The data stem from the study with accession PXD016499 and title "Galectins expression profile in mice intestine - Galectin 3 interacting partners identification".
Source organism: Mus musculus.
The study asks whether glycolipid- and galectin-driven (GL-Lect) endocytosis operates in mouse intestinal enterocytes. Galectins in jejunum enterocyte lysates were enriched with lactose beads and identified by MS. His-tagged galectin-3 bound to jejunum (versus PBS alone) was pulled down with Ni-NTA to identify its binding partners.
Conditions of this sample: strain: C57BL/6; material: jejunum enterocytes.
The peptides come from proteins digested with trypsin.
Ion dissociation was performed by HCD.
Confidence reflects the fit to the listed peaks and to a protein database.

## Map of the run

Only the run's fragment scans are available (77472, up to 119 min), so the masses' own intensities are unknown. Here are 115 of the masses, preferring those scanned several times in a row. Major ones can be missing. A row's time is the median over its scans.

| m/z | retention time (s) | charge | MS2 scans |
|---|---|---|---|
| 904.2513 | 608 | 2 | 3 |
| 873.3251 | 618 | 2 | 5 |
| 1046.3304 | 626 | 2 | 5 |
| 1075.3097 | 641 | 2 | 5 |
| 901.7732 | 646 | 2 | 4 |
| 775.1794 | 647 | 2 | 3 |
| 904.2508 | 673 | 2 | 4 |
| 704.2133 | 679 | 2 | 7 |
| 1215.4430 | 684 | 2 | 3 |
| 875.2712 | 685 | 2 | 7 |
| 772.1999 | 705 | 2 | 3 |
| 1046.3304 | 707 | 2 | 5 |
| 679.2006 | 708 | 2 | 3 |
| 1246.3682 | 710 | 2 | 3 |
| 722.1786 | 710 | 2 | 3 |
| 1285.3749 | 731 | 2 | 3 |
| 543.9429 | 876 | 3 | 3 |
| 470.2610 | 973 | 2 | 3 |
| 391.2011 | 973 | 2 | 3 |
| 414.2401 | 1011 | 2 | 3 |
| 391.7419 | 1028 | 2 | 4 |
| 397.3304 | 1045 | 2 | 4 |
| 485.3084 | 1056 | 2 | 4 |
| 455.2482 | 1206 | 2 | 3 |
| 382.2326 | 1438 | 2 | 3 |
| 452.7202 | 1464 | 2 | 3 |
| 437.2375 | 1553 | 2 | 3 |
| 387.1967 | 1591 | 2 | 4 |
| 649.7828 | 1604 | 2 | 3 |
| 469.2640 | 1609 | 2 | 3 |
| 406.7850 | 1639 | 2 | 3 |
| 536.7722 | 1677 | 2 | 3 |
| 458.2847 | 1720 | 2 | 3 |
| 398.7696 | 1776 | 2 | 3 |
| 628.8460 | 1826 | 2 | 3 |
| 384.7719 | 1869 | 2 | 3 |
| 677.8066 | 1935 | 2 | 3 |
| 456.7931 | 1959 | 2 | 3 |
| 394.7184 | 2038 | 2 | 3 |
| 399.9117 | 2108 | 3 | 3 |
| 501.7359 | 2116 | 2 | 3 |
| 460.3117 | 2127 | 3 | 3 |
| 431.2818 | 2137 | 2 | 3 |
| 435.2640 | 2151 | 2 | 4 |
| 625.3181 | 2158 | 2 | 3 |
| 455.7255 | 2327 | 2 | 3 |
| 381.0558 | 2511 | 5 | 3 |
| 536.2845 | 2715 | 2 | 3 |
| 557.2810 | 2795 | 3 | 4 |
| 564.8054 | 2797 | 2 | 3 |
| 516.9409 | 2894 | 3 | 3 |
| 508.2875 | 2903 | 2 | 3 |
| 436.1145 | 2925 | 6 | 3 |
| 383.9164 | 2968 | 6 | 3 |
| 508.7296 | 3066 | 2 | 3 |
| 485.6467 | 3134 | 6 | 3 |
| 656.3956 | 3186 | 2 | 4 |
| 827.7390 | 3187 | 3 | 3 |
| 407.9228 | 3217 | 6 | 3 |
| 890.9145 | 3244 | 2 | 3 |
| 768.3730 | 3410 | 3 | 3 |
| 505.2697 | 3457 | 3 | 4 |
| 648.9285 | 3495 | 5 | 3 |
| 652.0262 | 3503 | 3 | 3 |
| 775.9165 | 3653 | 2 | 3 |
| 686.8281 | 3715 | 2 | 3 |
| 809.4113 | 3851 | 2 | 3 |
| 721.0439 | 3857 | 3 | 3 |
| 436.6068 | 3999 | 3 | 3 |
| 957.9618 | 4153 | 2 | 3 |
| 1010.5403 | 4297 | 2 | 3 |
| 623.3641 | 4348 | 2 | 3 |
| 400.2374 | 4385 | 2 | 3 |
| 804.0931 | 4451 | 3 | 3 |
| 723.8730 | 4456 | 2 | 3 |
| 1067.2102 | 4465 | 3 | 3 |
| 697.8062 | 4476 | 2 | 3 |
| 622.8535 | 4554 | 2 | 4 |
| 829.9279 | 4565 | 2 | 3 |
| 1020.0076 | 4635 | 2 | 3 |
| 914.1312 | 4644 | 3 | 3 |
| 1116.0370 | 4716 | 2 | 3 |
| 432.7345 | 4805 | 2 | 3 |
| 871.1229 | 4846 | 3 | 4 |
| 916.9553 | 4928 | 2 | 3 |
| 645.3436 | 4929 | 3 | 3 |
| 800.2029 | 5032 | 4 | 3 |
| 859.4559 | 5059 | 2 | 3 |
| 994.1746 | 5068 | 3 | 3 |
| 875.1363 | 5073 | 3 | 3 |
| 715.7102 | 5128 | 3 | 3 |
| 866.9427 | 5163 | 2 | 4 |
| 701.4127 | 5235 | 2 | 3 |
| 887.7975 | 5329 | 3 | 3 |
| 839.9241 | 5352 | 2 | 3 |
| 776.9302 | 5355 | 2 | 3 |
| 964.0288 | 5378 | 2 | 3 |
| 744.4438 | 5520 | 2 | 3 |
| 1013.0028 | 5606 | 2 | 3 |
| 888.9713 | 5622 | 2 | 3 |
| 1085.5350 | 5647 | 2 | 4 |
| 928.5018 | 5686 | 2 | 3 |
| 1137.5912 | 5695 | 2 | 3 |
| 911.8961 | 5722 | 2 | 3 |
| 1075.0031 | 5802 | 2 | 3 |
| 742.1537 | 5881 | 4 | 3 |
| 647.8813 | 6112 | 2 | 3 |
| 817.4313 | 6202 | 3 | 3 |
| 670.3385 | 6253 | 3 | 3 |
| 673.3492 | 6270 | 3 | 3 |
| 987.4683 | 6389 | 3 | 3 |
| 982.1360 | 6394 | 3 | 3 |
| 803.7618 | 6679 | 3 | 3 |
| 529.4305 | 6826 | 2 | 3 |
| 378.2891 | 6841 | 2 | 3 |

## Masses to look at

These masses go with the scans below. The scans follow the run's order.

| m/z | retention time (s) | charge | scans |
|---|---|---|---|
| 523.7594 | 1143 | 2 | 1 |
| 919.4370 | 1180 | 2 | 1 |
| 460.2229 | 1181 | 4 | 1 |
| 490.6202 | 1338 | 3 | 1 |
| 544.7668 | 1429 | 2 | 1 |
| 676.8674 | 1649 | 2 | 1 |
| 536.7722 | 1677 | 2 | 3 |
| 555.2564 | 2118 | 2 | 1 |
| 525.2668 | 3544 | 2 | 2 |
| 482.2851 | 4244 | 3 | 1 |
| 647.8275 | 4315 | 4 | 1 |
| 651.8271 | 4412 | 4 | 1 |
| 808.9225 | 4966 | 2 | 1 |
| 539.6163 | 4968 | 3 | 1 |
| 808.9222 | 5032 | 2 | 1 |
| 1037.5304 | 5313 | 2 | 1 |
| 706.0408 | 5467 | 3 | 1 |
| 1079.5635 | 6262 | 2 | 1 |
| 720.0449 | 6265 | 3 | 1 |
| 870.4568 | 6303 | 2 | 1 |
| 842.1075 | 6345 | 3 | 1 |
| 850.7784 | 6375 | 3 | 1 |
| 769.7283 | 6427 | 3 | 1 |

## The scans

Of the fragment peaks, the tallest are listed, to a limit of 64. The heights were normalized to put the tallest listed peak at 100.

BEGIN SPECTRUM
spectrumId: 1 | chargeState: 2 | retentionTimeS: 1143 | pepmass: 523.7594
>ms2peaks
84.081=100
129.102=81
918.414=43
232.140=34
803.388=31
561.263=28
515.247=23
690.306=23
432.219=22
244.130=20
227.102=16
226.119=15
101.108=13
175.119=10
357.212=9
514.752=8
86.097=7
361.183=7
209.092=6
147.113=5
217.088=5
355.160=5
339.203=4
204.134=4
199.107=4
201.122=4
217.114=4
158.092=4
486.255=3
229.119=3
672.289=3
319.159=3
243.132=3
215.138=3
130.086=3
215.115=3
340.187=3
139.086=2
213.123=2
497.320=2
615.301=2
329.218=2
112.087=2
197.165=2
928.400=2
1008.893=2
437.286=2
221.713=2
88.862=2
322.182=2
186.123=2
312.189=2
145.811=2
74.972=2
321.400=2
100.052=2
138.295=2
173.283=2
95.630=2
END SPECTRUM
Candidates:
1) KDLEEAEGR [0.99]
Labelled peaks: 84.081 -> imm K-NH3; 86.097 -> imm L/I; 101.108 -> a1; 112.087 -> imm R-NH3; 158.092 -> y1-NH3; 175.119 -> y1; 201.122 -> int(DL-CO); 215.115 -> y2-NH3; 215.138 -> int(LE-CO); 226.119 -> b2-H2O; 227.102 -> b2-NH3; 229.119 -> int(DL); 232.140 -> y2; 243.132 -> int(LE); 244.130 -> b2; 329.218 -> a3; 339.203 -> b3-H2O; 340.187 -> b3-NH3; 357.212 -> b3; 361.183 -> y3; 432.219 -> y4; 486.255 -> b4; 514.752 -> prec-H2O(2+); 515.247 -> prec-NH3(2+); 561.263 -> y5; 615.301 -> b5; 672.289 -> y6-H2O; 690.306 -> y6; 803.388 -> y7; 918.414 -> y8

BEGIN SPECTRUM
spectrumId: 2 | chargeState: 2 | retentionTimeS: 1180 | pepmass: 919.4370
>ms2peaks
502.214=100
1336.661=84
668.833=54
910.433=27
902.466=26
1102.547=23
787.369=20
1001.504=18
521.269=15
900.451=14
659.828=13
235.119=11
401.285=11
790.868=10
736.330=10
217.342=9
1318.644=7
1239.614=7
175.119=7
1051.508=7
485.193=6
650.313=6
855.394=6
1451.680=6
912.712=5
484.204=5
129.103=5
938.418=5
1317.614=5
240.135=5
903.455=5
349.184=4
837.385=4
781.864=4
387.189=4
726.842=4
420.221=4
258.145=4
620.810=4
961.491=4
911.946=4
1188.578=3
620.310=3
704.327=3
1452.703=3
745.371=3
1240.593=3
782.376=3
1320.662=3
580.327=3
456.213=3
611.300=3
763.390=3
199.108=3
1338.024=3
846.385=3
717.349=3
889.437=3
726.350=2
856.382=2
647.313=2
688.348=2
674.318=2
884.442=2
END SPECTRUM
Candidates:
1) KEEDPHTTLHETASSR [0.99]
Labelled peaks: 175.119 -> y1; 235.119 -> int(PH); 240.135 -> b2-H2O; 258.145 -> b2; 349.184 -> y3; 387.189 -> b3; 420.221 -> y4; 484.204 -> b4-H2O; 485.193 -> b4-NH3; 502.214 -> b4; 521.269 -> y5; 611.300 -> y11-H2O(2+); 620.310 -> y11(2+); 620.810 -> y11(2+) iso1; 650.313 -> y6; 659.828 -> y12-H2O(2+); 668.833 -> y12(2+); 717.349 -> y13-H2O(2+); 726.350 -> y13(2+); 736.330 -> b6; 781.864 -> y14-H2O(2+); 787.369 -> y7; 790.868 -> y14(2+); 837.385 -> b7; 846.385 -> y15-H2O(2+); 855.394 -> y15(2+); 900.451 -> y8; 910.433 -> prec-H2O(2+); 938.418 -> b8; 1001.504 -> y9; 1051.508 -> b9; 1102.547 -> y10; 1188.578 -> b10; 1239.614 -> y11; 1317.614 -> b11; 1318.644 -> y12-H2O; 1336.661 -> y12; 1451.680 -> y13

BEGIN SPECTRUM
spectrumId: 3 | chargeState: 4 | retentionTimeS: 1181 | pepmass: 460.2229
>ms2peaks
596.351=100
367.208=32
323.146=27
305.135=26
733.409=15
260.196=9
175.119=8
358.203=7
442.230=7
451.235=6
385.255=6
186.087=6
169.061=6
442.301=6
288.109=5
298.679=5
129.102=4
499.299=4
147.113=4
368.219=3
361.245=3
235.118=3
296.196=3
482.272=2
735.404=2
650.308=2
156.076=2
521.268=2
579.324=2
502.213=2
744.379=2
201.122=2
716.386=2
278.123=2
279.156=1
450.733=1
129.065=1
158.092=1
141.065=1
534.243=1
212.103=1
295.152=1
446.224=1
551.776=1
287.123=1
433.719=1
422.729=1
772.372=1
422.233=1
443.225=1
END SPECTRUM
The same neutral mass as scan 2, in a different charge state and at about the same time. Recurring here: that scan's b4, y1, y5 and y6.
Candidates:
1) KEEDPHTTLHETASSR [0.90]
Labelled peaks: 158.092 -> y1-NH3; 175.119 -> y1; 446.224 -> y12(3+); 450.733 -> y8(2+); 502.213 -> b4; 521.268 -> y5; 551.776 -> y10(2+); 650.308 -> y6

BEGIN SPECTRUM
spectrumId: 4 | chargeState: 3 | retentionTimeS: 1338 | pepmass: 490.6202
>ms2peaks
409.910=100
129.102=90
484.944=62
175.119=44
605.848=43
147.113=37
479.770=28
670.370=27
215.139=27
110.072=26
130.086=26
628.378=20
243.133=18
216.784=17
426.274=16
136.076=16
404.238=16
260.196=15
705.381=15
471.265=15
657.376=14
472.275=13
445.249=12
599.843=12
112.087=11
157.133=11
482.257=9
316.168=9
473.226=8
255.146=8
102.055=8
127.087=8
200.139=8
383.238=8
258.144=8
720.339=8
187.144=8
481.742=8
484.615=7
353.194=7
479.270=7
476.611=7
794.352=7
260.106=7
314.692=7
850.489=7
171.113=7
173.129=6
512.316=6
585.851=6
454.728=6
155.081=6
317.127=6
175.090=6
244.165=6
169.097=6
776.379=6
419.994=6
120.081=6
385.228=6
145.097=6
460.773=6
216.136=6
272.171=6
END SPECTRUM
Candidates:
1) LELRPRPHQAPR [0.99]
Labelled peaks: 102.055 -> imm E; 110.072 -> imm H; 112.087 -> imm R-NH3; 175.119 -> y1; 215.139 -> a2; 243.133 -> b2; 255.146 -> y2-NH3; 272.171 -> y2; 353.194 -> y6(2+); 383.238 -> b6(2+); 409.910 -> y10(3+); 471.265 -> y4; 479.770 -> y8(2+); 484.615 -> prec-H2O(3+); 484.944 -> prec-NH3(3+); 512.316 -> b4; 599.843 -> b10(2+); 605.848 -> y10-NH3(2+); 670.370 -> y11-NH3(2+); 705.381 -> y6

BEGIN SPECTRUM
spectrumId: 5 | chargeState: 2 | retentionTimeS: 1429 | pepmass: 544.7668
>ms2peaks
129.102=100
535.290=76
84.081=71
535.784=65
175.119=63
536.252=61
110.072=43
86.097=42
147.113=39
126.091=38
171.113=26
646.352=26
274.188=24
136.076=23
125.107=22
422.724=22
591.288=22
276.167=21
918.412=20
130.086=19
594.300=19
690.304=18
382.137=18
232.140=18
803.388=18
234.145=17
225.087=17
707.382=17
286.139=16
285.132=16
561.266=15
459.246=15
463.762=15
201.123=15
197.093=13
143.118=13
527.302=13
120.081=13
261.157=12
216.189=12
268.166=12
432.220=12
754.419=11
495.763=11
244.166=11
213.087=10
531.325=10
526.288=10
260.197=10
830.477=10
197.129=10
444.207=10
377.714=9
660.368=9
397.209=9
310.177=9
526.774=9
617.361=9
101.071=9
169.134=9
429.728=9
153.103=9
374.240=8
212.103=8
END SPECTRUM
Against scan 1, this peptide measures about 42.01 Da heavier. The peaks in common include that scan's y1, y2, y4, y5, y6, y7 and y8. Moved by the same mass: that scan's b2 to 286.139.
Candidates:
1) [+42.0106]-KDLEEAEGR [0.90]
Labelled peaks: 84.081 -> imm K-NH3; 86.097 -> imm L/I; 143.118 -> a1; 171.113 -> b1; 175.119 -> y1; 232.140 -> y2; 286.139 -> b2; 432.220 -> y4; 536.252 -> prec-NH3(2+); 561.266 -> y5; 690.304 -> y6; 803.388 -> y7; 918.412 -> y8

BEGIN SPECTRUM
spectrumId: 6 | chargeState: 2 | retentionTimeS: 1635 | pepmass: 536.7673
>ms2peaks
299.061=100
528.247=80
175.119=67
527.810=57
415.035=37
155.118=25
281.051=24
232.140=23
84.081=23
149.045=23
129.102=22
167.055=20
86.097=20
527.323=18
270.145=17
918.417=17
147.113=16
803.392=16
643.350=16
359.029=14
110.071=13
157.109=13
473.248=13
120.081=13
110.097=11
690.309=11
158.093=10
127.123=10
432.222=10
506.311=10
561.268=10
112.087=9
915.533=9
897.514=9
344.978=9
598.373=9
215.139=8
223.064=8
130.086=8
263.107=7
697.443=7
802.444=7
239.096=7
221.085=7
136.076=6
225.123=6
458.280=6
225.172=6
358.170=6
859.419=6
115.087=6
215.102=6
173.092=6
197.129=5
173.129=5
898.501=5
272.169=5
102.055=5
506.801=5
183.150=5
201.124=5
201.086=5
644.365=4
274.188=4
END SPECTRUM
Relative to scan 1, this peptide measures about 26.02 Da heavier. Shared peaks include that scan's y1, y2, y4, y5, y6, y7 and y8. Shifted by that mass: that scan's b2 to 270.145.
Candidates:
1) [+26.0157]-KDLEEAEGR [0.90]
Labelled peaks: 84.081 -> imm K-NH3; 86.097 -> imm L/I; 102.055 -> imm E; 112.087 -> imm R-NH3; 127.123 -> a1; 155.118 -> b1; 157.109 -> y1-H2O; 158.093 -> y1-NH3; 175.119 -> y1; 232.140 -> y2; 270.145 -> b2; 432.222 -> y4; 528.247 -> prec-NH3(2+); 561.268 -> y5; 690.309 -> y6; 803.392 -> y7; 918.417 -> y8

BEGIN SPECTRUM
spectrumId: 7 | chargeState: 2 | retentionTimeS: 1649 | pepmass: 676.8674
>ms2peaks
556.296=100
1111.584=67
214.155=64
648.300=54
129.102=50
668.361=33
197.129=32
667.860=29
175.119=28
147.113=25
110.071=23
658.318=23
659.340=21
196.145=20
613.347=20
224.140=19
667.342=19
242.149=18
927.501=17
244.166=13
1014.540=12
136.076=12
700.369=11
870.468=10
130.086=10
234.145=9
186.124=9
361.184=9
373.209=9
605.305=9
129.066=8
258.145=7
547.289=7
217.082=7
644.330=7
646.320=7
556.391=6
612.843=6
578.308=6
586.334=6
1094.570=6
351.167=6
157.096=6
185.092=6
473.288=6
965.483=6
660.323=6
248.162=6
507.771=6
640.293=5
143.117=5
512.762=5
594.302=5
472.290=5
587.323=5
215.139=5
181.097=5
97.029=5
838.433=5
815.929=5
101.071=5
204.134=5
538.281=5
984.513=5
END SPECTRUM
Candidates:
1) QLPSGGLNGRPEK [0.99]
Labelled peaks: 101.071 -> a1; 129.102 -> y1-H2O; 130.086 -> y1-NH3; 147.113 -> y1; 157.096 -> int(PS-CO); 185.092 -> int(PS); 214.155 -> a2; 224.140 -> b2-H2O; 242.149 -> b2; 258.145 -> y2-H2O; 373.209 -> y3; 507.771 -> y10(2+); 547.289 -> y11-H2O(2+); 556.296 -> y11(2+); 586.334 -> y5; 612.843 -> y12(2+); 667.860 -> prec-H2O(2+); 668.361 -> prec-NH3(2+); 700.369 -> y6; 870.468 -> y8; 927.501 -> y9; 1014.540 -> y10; 1094.570 -> y11-NH3; 1111.584 -> y11

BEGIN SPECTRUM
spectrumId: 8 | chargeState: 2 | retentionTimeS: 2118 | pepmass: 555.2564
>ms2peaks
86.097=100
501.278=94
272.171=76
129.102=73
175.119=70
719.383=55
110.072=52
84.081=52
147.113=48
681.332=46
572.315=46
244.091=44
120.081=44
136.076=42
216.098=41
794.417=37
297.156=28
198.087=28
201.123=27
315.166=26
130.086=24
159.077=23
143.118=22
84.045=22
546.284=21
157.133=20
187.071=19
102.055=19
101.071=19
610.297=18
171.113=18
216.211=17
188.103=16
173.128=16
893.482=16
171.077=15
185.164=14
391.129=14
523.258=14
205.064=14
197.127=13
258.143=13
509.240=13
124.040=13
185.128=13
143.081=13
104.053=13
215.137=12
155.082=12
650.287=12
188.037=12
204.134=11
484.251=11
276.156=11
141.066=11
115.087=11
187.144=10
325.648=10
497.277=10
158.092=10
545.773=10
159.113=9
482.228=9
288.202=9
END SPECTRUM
Candidates:
1) DAGM[+15.9949]FAPTQR [0.99]
Labelled peaks: 84.045 -> imm Q-NH3; 101.071 -> imm Q; 104.053 -> imm M; 120.081 -> imm F; 158.092 -> y1-NH3; 159.077 -> a2; 175.119 -> y1; 187.071 -> b2; 216.098 -> a3; 244.091 -> b3; 391.129 -> b4; 484.251 -> y4-NH3; 501.278 -> y4; 523.258 -> prec-CH4SO(2+); 572.315 -> y5; 719.383 -> y6
Probable second peptide in the scan: NTVIATGGYGR [z=2] - 315.166 -> b3; 610.297 -> y6; 681.332 -> y7; 794.417 -> y8; 893.482 -> y9

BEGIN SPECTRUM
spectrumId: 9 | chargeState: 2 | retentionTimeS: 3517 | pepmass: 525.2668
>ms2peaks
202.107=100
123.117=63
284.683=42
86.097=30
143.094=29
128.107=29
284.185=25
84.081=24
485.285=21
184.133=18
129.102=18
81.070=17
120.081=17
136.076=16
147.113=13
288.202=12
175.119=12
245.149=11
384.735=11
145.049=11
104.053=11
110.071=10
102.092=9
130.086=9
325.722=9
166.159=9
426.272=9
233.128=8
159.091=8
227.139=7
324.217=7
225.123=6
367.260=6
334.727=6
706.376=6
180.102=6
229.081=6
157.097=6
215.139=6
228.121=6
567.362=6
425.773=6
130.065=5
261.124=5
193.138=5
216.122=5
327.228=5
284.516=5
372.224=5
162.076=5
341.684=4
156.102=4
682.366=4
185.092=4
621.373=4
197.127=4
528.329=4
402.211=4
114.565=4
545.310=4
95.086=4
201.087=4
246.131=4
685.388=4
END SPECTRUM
Candidates: no confident match

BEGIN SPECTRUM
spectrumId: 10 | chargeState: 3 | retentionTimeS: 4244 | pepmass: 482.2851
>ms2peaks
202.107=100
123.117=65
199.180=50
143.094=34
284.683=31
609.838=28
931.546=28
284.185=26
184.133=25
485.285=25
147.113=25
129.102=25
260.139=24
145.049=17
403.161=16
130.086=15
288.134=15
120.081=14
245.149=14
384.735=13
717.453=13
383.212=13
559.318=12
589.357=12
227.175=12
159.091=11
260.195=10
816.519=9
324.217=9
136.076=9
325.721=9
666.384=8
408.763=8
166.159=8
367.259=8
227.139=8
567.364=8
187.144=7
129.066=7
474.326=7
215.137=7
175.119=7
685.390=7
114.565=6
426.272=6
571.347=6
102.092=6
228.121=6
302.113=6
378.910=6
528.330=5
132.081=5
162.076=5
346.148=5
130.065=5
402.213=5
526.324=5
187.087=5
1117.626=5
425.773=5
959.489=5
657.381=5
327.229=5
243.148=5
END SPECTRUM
Candidates:
1) LLTWDVKDTLIK [0.99]
Labelled peaks: 129.102 -> y1-H2O; 130.086 -> y1-NH3; 147.113 -> y1; 159.091 -> imm W; 187.144 -> y3(2+); 199.180 -> a2; 227.175 -> b2; 260.195 -> y2; 403.161 -> int(TWD); 408.763 -> y7(2+); 474.326 -> y4; 559.318 -> y9(2+); 571.347 -> y5-H2O; 589.357 -> y5; 609.838 -> y10(2+); 657.381 -> y11-H2O(2+); 666.384 -> y11(2+); 717.453 -> y6; 816.519 -> y7; 931.546 -> y8; 1117.626 -> y9

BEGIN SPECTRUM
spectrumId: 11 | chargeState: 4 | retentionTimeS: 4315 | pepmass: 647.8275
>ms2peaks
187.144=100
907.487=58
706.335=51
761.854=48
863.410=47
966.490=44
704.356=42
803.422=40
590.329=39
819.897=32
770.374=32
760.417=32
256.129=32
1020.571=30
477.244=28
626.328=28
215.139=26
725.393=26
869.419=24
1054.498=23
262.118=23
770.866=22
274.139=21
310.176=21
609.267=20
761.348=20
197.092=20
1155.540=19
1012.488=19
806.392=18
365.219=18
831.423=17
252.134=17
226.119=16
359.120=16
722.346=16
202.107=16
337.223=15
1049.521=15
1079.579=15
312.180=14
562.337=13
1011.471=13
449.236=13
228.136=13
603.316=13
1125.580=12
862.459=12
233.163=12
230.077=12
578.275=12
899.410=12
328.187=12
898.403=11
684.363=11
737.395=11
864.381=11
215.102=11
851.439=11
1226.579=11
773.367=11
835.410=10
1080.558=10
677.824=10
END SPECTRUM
Candidates:
1) [+26.0157]-AGAPPGLFNVVQGGAATGQFLC[+57.0215]HHR [0.85]
Labelled peaks: 226.119 -> b3; 252.134 -> int(PPG); 312.180 -> y2; 365.219 -> int(PPGL); 449.236 -> y3; 477.244 -> b6; 562.337 -> a7; 578.275 -> y9(2+); 590.329 -> b7; 609.267 -> y4; 626.328 -> int(PPGLFN); 677.824 -> y12(2+); 706.335 -> y13(2+); 722.346 -> y5; 737.395 -> b8; 761.854 -> y14-NH3(2+); 819.897 -> y15(2+); 851.439 -> b9; 869.419 -> y6; 1054.498 -> y8; 1155.540 -> y9; 1226.579 -> y10

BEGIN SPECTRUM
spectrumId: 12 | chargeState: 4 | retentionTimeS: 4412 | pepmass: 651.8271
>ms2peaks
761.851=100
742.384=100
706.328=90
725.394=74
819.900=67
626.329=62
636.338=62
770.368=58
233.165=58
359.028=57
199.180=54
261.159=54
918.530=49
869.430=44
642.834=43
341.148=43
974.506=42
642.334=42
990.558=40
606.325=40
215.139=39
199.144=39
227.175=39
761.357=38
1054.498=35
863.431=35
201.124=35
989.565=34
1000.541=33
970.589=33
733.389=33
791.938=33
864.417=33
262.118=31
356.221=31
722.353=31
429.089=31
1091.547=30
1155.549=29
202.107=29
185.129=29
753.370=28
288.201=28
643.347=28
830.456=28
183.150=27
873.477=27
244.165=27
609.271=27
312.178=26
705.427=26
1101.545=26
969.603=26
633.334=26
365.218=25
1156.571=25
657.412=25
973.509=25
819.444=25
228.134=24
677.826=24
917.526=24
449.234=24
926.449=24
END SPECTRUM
Against scan 11, the neutral mass is about 16.00 Da heavier. The peaks in common include scan 11's y4, y5, y6, y8, y9, y12(2+), y13(2+) and y15(2+). Moved by the same mass: that scan's b7 to 606.325.
Candidates:
1) [+42.0106]-AGAPPGLFNVVQGGAATGQFLC[+57.0215]HHR [0.70]
Labelled peaks: 312.178 -> y2; 365.218 -> int(PPGL); 449.234 -> y3; 606.325 -> b7; 609.271 -> y4; 626.329 -> int(PPGLFN); 677.826 -> y12(2+); 706.328 -> y13(2+); 722.353 -> y5; 761.357 -> y14-H2O(2+); 761.851 -> y14-NH3(2+); 770.368 -> y14(2+); 819.900 -> y15(2+); 869.430 -> y6; 926.449 -> y17(2+); 1054.498 -> y8; 1155.549 -> y9

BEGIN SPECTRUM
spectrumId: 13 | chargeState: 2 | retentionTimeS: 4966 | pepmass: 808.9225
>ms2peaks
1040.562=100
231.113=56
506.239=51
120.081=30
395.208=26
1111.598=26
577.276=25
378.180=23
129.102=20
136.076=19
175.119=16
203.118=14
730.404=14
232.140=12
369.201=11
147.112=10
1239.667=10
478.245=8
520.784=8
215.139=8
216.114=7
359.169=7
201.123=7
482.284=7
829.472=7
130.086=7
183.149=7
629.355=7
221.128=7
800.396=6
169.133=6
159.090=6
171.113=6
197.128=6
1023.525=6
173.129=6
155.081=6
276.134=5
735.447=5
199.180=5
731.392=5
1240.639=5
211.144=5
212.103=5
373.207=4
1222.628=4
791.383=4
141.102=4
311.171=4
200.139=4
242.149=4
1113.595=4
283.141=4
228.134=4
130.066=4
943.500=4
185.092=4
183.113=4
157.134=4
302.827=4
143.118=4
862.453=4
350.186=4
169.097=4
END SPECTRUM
Candidates:
1) [+26.0157]-FGFQAPNVTFLHGR [0.90]
Labelled peaks: 120.081 -> imm F; 141.102 -> int(AP-CO); 169.097 -> int(AP); 173.129 -> int(VT-CO); 175.119 -> y1; 183.113 -> int(VT-H2O); 201.123 -> int(VT); 203.118 -> a2; 212.103 -> int(PN); 231.113 -> b2; 232.140 -> y2; 276.134 -> int(FQ); 283.141 -> int(APN); 311.171 -> int(PNV); 350.186 -> a3; 369.201 -> y3; 378.180 -> b3; 478.245 -> a4; 482.284 -> y4; 506.239 -> b4; 520.784 -> y9(2+); 577.276 -> b5; 629.355 -> y5; 730.404 -> y6; 829.472 -> y7; 1040.562 -> y9; 1111.598 -> y10; 1222.628 -> y11-NH3; 1239.667 -> y11

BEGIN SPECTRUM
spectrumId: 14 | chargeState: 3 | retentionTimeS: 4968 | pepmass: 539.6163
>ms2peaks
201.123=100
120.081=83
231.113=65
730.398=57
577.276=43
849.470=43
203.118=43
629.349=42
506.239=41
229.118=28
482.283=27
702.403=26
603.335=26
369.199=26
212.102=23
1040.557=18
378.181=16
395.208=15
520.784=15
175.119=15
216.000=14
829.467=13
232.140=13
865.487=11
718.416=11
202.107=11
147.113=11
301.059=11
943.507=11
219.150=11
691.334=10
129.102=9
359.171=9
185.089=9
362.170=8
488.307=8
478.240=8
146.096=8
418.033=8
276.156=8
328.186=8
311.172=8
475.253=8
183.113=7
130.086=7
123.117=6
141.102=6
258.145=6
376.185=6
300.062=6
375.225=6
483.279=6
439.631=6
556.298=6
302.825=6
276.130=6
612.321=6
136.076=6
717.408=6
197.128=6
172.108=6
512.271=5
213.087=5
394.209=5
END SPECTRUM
The same neutral mass as scan 13, in a different charge state and at about the same time. The peaks in common include scan 13's y2, y3, y4, y5, y6, y7, y9 and y9(2+).
Candidates:
1) [+26.0157]-FGFQAPNVTFLHGR [0.90]
Labelled peaks: 120.081 -> imm F; 146.096 -> a1; 175.119 -> y1; 183.113 -> int(VT-H2O); 201.123 -> int(VT); 203.118 -> a2; 212.102 -> int(PN); 231.113 -> b2; 232.140 -> y2; 311.172 -> int(PNV); 369.199 -> y3; 378.181 -> b3; 482.283 -> y4; 506.239 -> b4; 512.271 -> y9-NH3(2+); 520.784 -> y9(2+); 556.298 -> y10(2+); 577.276 -> b5; 612.321 -> y5-NH3; 629.349 -> y5; 730.398 -> y6; 829.467 -> y7; 943.507 -> y8; 1040.557 -> y9

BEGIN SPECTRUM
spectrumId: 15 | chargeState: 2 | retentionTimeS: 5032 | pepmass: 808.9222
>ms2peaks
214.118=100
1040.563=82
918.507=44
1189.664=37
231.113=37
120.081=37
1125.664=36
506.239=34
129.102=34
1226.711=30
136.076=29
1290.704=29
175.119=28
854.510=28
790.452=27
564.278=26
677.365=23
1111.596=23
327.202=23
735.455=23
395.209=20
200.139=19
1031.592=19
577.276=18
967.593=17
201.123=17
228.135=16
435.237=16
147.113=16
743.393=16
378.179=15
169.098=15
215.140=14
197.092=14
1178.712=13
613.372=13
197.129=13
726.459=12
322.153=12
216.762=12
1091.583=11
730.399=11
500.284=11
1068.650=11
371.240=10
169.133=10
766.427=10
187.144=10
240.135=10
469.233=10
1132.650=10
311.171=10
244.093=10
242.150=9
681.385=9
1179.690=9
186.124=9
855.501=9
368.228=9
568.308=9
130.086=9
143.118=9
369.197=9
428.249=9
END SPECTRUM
The same precursor as scan 13. The peaks in common include scan 13's b3, b4, b5, y1, y3, y6, y9 and y10.
Candidates:
1) [+26.0157]-FGFQAPNVTFLHGR [0.85]
Labelled peaks: 120.081 -> imm F; 175.119 -> y1; 231.113 -> b2; 311.171 -> int(PNV); 369.197 -> y3; 378.179 -> b3; 506.239 -> b4; 577.276 -> b5; 730.399 -> y6; 1040.563 -> y9; 1111.596 -> y10

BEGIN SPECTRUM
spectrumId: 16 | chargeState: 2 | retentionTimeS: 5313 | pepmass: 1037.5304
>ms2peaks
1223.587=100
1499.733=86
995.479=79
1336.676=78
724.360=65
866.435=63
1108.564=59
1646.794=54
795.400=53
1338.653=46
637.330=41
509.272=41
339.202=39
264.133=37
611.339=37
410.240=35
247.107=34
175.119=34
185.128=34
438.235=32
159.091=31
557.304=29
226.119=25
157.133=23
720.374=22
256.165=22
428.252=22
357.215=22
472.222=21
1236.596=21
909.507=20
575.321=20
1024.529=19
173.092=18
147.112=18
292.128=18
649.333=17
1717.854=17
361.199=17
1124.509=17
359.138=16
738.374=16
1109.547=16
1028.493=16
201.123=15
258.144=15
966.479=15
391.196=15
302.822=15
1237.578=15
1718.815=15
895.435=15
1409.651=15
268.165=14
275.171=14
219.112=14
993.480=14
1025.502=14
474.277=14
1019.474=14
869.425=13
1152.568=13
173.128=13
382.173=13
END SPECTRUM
Candidates:
1) KEVAFHC[+57.0215]LEGYVLQGAPR [0.90]
Labelled peaks: 175.119 -> y1; 226.119 -> int(GAP); 258.144 -> b2; 339.202 -> b3-H2O; 357.215 -> b3; 410.240 -> b4-H2O; 428.252 -> b4; 557.304 -> b5-H2O; 575.321 -> b5; 866.435 -> b15(2+); 1499.733 -> y13; 1717.854 -> y15

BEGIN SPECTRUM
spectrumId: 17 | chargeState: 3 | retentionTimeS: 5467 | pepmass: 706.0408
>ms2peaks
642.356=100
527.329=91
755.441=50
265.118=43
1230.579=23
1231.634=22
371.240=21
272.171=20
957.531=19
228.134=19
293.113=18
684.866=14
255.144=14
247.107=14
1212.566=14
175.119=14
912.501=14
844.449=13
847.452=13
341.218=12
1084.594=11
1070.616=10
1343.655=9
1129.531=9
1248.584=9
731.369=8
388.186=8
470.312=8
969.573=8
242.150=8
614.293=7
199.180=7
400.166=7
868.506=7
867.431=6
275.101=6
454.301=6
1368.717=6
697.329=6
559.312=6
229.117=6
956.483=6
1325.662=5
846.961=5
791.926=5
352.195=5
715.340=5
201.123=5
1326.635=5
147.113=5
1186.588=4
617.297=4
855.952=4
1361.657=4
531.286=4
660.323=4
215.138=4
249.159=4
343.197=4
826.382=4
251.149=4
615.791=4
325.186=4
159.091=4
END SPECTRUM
Candidates:
1) EYLQTLHFDTLLDGVVPR [0.99]
Labelled peaks: 175.119 -> y1; 201.123 -> int(LD-CO); 215.138 -> int(TL); 229.117 -> int(LD); 242.150 -> int(LQ); 251.149 -> int(LH); 255.144 -> y2-NH3; 265.118 -> a2; 272.171 -> y2; 275.101 -> b2-H2O; 293.113 -> b2; 325.186 -> int(LQT-H2O); 343.197 -> int(LQT); 352.195 -> int(TLH); 371.240 -> y3; 388.186 -> b3-H2O; 470.312 -> y4; 527.329 -> y5; 615.791 -> b10-H2O(2+); 617.297 -> b5-H2O; 642.356 -> y6; 684.866 -> y12(2+); 755.441 -> y7; 791.926 -> y14(2+); 846.961 -> y15-H2O(2+); 847.452 -> y15-NH3(2+); 855.952 -> y15(2+); 867.431 -> b7-H2O; 912.501 -> y16(2+); 969.573 -> y9; 1084.594 -> y10; 1129.531 -> b9-H2O; 1230.579 -> b10-H2O; 1248.584 -> b10; 1343.655 -> b11-H2O; 1368.717 -> y12
Probable second peptide in the scan: LNIIIIAEGAIDR [z=2] - 228.134 -> b2; 341.218 -> b3; 454.301 -> b4; 531.286 -> y5; 731.369 -> y7; 844.449 -> y8; 957.531 -> y9; 1070.616 -> y10

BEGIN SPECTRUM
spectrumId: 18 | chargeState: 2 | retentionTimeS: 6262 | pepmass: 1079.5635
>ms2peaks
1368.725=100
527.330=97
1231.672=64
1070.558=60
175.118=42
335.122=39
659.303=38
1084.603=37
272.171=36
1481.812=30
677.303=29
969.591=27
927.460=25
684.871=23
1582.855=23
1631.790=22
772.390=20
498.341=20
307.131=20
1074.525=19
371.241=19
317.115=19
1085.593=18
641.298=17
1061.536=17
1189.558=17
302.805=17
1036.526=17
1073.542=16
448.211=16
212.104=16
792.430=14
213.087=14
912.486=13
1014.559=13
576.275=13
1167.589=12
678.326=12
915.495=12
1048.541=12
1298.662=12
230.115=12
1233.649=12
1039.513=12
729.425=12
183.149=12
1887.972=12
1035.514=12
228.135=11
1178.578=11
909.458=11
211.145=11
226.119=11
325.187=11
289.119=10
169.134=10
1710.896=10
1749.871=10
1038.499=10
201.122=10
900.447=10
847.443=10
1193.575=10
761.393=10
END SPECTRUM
Against scan 17, the neutral mass is about 42.01 Da heavier. The peaks in common include scan 17's y2, y3, y5, y9, y10, y12, y12(2+) and y16(2+). Shifted by that mass: scan 17's b2 to 335.122.
Candidates:
1) [+42.0106]-EYLQTLHFDTLLDGVVPR [0.85]
Labelled peaks: 175.118 -> y1; 212.104 -> int(QT-H2O); 230.115 -> int(QT); 272.171 -> y2; 307.131 -> a2; 317.115 -> b2-H2O; 335.122 -> b2; 371.241 -> y3; 448.211 -> b3; 527.330 -> y5; 576.275 -> b4; 659.303 -> b5-H2O; 677.303 -> b5; 684.871 -> y12(2+); 772.390 -> b6-H2O; 847.443 -> y15-NH3(2+); 909.458 -> b7-H2O; 912.486 -> y16(2+); 927.460 -> b7; 969.591 -> y9; 1070.558 -> prec-H2O(2+); 1074.525 -> b8; 1084.603 -> y10; 1189.558 -> b9; 1231.672 -> y11; 1368.725 -> y12; 1481.812 -> y13; 1582.855 -> y14; 1631.790 -> b13; 1710.896 -> y15

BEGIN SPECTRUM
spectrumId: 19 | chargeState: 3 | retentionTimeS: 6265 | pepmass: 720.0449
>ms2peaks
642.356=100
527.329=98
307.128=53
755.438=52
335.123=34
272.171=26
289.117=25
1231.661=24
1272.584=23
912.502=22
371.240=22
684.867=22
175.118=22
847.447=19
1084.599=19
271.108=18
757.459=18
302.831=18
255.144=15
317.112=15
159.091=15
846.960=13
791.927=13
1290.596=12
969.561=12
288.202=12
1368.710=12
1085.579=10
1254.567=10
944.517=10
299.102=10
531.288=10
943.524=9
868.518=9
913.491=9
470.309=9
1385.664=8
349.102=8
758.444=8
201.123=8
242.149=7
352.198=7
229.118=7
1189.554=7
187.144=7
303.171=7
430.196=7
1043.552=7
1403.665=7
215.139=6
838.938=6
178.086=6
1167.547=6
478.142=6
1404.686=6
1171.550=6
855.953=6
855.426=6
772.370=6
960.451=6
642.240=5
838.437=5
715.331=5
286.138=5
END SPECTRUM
Candidates:
1) [+42.0106]-EYLQTLHFDTLLDGVVPR [0.45]
Labelled peaks: 175.118 -> y1; 187.144 -> int(TL-CO); 201.123 -> int(LD-CO); 215.139 -> int(TL); 229.118 -> int(LD); 242.149 -> int(LQ); 255.144 -> y2-NH3; 272.171 -> y2; 286.138 -> int(LDG); 307.128 -> a2; 317.112 -> b2-H2O; 335.123 -> b2; 352.198 -> int(TLH); 371.240 -> y3; 430.196 -> b3-H2O; 470.309 -> y4; 527.329 -> y5; 642.356 -> y6; 684.867 -> y12(2+); 755.438 -> y7; 791.927 -> y14(2+); 846.960 -> y15-H2O(2+); 847.447 -> y15-NH3(2+); 855.953 -> y15(2+); 868.518 -> y8; 912.502 -> y16(2+); 969.561 -> y9; 1084.599 -> y10; 1171.550 -> b9-H2O; 1189.554 -> b9; 1231.661 -> y11; 1272.584 -> b10-H2O; 1290.596 -> b10; 1368.710 -> y12; 1385.664 -> b11-H2O; 1403.665 -> b11

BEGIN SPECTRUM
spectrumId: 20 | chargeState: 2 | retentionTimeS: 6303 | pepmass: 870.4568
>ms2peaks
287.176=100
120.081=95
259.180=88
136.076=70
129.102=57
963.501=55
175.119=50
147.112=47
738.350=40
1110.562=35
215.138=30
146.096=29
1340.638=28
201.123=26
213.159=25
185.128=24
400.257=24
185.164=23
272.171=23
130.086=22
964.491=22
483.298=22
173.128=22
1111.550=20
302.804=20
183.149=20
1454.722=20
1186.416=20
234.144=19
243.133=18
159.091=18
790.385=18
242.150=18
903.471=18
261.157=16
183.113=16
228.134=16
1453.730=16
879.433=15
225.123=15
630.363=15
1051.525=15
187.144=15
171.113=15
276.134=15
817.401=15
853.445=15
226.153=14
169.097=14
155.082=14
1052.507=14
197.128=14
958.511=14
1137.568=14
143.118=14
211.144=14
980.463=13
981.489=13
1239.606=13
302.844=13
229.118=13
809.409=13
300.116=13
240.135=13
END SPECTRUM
Candidates:
1) [+26.0157]-LFITEFPKPEFMSK [0.85]
Labelled peaks: 120.081 -> imm F; 129.102 -> y1-H2O; 130.086 -> y1-NH3; 147.112 -> y1; 234.144 -> y2; 259.180 -> a2; 287.176 -> b2; 400.257 -> b3; 483.298 -> b4-H2O; 738.350 -> y6; 963.501 -> y8; 1110.562 -> y9; 1239.606 -> y10; 1340.638 -> y11; 1453.730 -> y12; 1454.722 -> y12 iso1

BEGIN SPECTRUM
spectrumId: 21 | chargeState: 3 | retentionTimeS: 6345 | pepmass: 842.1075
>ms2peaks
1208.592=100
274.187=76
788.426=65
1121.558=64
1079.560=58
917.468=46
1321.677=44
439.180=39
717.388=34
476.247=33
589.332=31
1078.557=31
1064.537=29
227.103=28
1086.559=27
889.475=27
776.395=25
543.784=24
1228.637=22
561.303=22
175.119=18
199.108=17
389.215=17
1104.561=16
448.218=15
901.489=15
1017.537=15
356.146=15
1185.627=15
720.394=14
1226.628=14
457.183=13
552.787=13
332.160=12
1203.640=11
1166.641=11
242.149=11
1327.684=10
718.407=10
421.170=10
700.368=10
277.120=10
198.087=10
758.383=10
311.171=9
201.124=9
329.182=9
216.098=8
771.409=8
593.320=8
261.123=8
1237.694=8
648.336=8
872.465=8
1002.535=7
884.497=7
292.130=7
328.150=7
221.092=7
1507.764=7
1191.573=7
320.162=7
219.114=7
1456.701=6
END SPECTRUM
Candidates:
1) YGVQLSQIQSVISGFEAQLSDVR [0.99]
Labelled peaks: 175.119 -> y1; 198.087 -> int(SQ-H2O); 201.124 -> int(LS); 216.098 -> int(SQ); 221.092 -> b2; 242.149 -> int(QL); 274.187 -> y2; 277.120 -> int(FE); 292.130 -> int(SGF); 311.171 -> int(QLS-H2O); 320.162 -> b3; 329.182 -> int(QLS); 389.215 -> y3; 421.170 -> int(SGFE); 448.218 -> b4; 476.247 -> y4; 561.303 -> b5; 589.332 -> y5; 648.336 -> b6; 700.368 -> y6-NH3; 717.388 -> y6; 758.383 -> b7-H2O; 776.395 -> b7; 788.426 -> y7; 889.475 -> b8; 917.468 -> y8; 1017.537 -> b9; 1064.537 -> y9; 1086.559 -> b10-H2O; 1104.561 -> b10; 1121.558 -> y10; 1185.627 -> b11-H2O; 1191.573 -> y11-NH3; 1203.640 -> b11; 1208.592 -> y11; 1321.677 -> y12; 1507.764 -> y14

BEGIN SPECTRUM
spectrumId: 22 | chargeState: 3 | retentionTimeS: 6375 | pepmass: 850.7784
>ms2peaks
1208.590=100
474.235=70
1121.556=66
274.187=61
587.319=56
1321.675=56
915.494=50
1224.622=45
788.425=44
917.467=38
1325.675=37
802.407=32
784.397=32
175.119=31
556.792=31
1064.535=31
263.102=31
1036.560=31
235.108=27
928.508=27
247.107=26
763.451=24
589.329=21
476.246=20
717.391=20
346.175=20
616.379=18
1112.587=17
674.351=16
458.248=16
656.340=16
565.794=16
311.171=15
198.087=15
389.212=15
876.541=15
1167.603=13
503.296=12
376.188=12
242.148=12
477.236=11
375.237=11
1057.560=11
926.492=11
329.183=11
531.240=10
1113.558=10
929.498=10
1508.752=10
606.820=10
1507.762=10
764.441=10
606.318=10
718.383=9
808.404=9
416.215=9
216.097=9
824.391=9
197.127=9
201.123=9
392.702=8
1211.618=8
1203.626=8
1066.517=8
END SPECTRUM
Compared with scan 21, the neutral mass is about 26.01 Da heavier. The peaks in common include that scan's y6, y7, y8, y9, y10, y11, y12 and y14. Shifted by that mass: that scan's b2 to 247.107, b3 to 346.175, b4 to 474.235, b5 to 587.319, b6 to 674.351.
Candidates:
1) [+26.0157]-YGVQLSQIQSVISGFEAQLSDVR [0.85]
Labelled peaks: 175.119 -> y1; 198.087 -> int(SQ-H2O); 201.123 -> int(LS); 216.097 -> int(SQ); 242.148 -> int(QL); 247.107 -> b2; 274.187 -> y2; 311.171 -> int(QLS-H2O); 329.183 -> int(QLS); 346.175 -> b3; 389.212 -> y3; 474.235 -> b4; 476.246 -> y4; 587.319 -> b5; 589.329 -> y5; 656.340 -> b6-H2O; 674.351 -> b6; 717.391 -> y6; 784.397 -> b7-H2O; 788.425 -> y7; 802.407 -> b7; 915.494 -> b8; 917.467 -> y8; 1064.535 -> y9; 1113.558 -> b10-NH3; 1121.556 -> y10; 1208.590 -> y11; 1321.675 -> y12; 1507.762 -> y14

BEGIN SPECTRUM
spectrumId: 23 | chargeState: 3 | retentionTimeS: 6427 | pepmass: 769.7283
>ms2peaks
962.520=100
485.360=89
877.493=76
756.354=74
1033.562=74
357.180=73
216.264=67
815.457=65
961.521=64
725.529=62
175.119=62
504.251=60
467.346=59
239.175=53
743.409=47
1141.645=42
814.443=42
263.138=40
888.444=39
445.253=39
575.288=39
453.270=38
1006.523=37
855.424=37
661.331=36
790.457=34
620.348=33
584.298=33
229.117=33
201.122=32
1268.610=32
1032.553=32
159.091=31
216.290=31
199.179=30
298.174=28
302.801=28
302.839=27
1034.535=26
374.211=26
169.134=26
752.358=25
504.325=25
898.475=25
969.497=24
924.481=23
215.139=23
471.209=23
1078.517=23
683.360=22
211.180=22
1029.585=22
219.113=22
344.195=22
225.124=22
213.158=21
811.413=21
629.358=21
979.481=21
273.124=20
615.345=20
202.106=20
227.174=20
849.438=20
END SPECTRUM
Candidates:
1) [+26.0157]-VLVDMDGVLADFESGLLQGFR [0.85]
Labelled peaks: 175.119 -> y1; 211.180 -> a2; 239.175 -> b2; 453.270 -> b4; 620.348 -> y5; 661.331 -> y12-H2O(2+); 756.354 -> b7; 790.457 -> y7; 855.424 -> b8; 877.493 -> y8; 1006.523 -> y9; 1268.610 -> y11

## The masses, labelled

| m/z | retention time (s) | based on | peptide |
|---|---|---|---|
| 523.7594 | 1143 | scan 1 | KDLEEAEGR |
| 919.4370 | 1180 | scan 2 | KEEDPHTTLHETASSR |
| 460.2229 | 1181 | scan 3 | KEEDPHTTLHETASSR |
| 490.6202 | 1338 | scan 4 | LELRPRPHQAPR |
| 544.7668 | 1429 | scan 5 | [+42.0106]-KDLEEAEGR |
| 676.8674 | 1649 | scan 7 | QLPSGGLNGRPEK |
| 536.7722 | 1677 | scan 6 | [+26.0157]-KDLEEAEGR |
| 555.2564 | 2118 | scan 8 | DAGM[+15.9949]FAPTQR |
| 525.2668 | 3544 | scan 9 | no label |
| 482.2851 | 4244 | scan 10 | LLTWDVKDTLIK |
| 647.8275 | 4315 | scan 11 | [+26.0157]-AGAPPGLFNVVQGGAATGQFLC[+57.0215]HHR |
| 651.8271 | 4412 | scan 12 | [+42.0106]-AGAPPGLFNVVQGGAATGQFLC[+57.0215]HHR (uncertain) |
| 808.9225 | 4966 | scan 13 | [+26.0157]-FGFQAPNVTFLHGR |
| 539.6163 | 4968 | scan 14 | [+26.0157]-FGFQAPNVTFLHGR |
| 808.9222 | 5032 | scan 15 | [+26.0157]-FGFQAPNVTFLHGR |
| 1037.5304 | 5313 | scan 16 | KEVAFHC[+57.0215]LEGYVLQGAPR |
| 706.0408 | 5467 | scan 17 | EYLQTLHFDTLLDGVVPR |
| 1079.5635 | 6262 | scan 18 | [+42.0106]-EYLQTLHFDTLLDGVVPR |
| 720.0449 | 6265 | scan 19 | [+42.0106]-EYLQTLHFDTLLDGVVPR (only a guess) |
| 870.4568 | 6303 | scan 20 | [+26.0157]-LFITEFPKPEFMSK |
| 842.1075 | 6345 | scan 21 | YGVQLSQIQSVISGFEAQLSDVR |
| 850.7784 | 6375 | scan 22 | [+26.0157]-YGVQLSQIQSVISGFEAQLSDVR |
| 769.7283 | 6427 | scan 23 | [+26.0157]-VLVDMDGVLADFESGLLQGFR |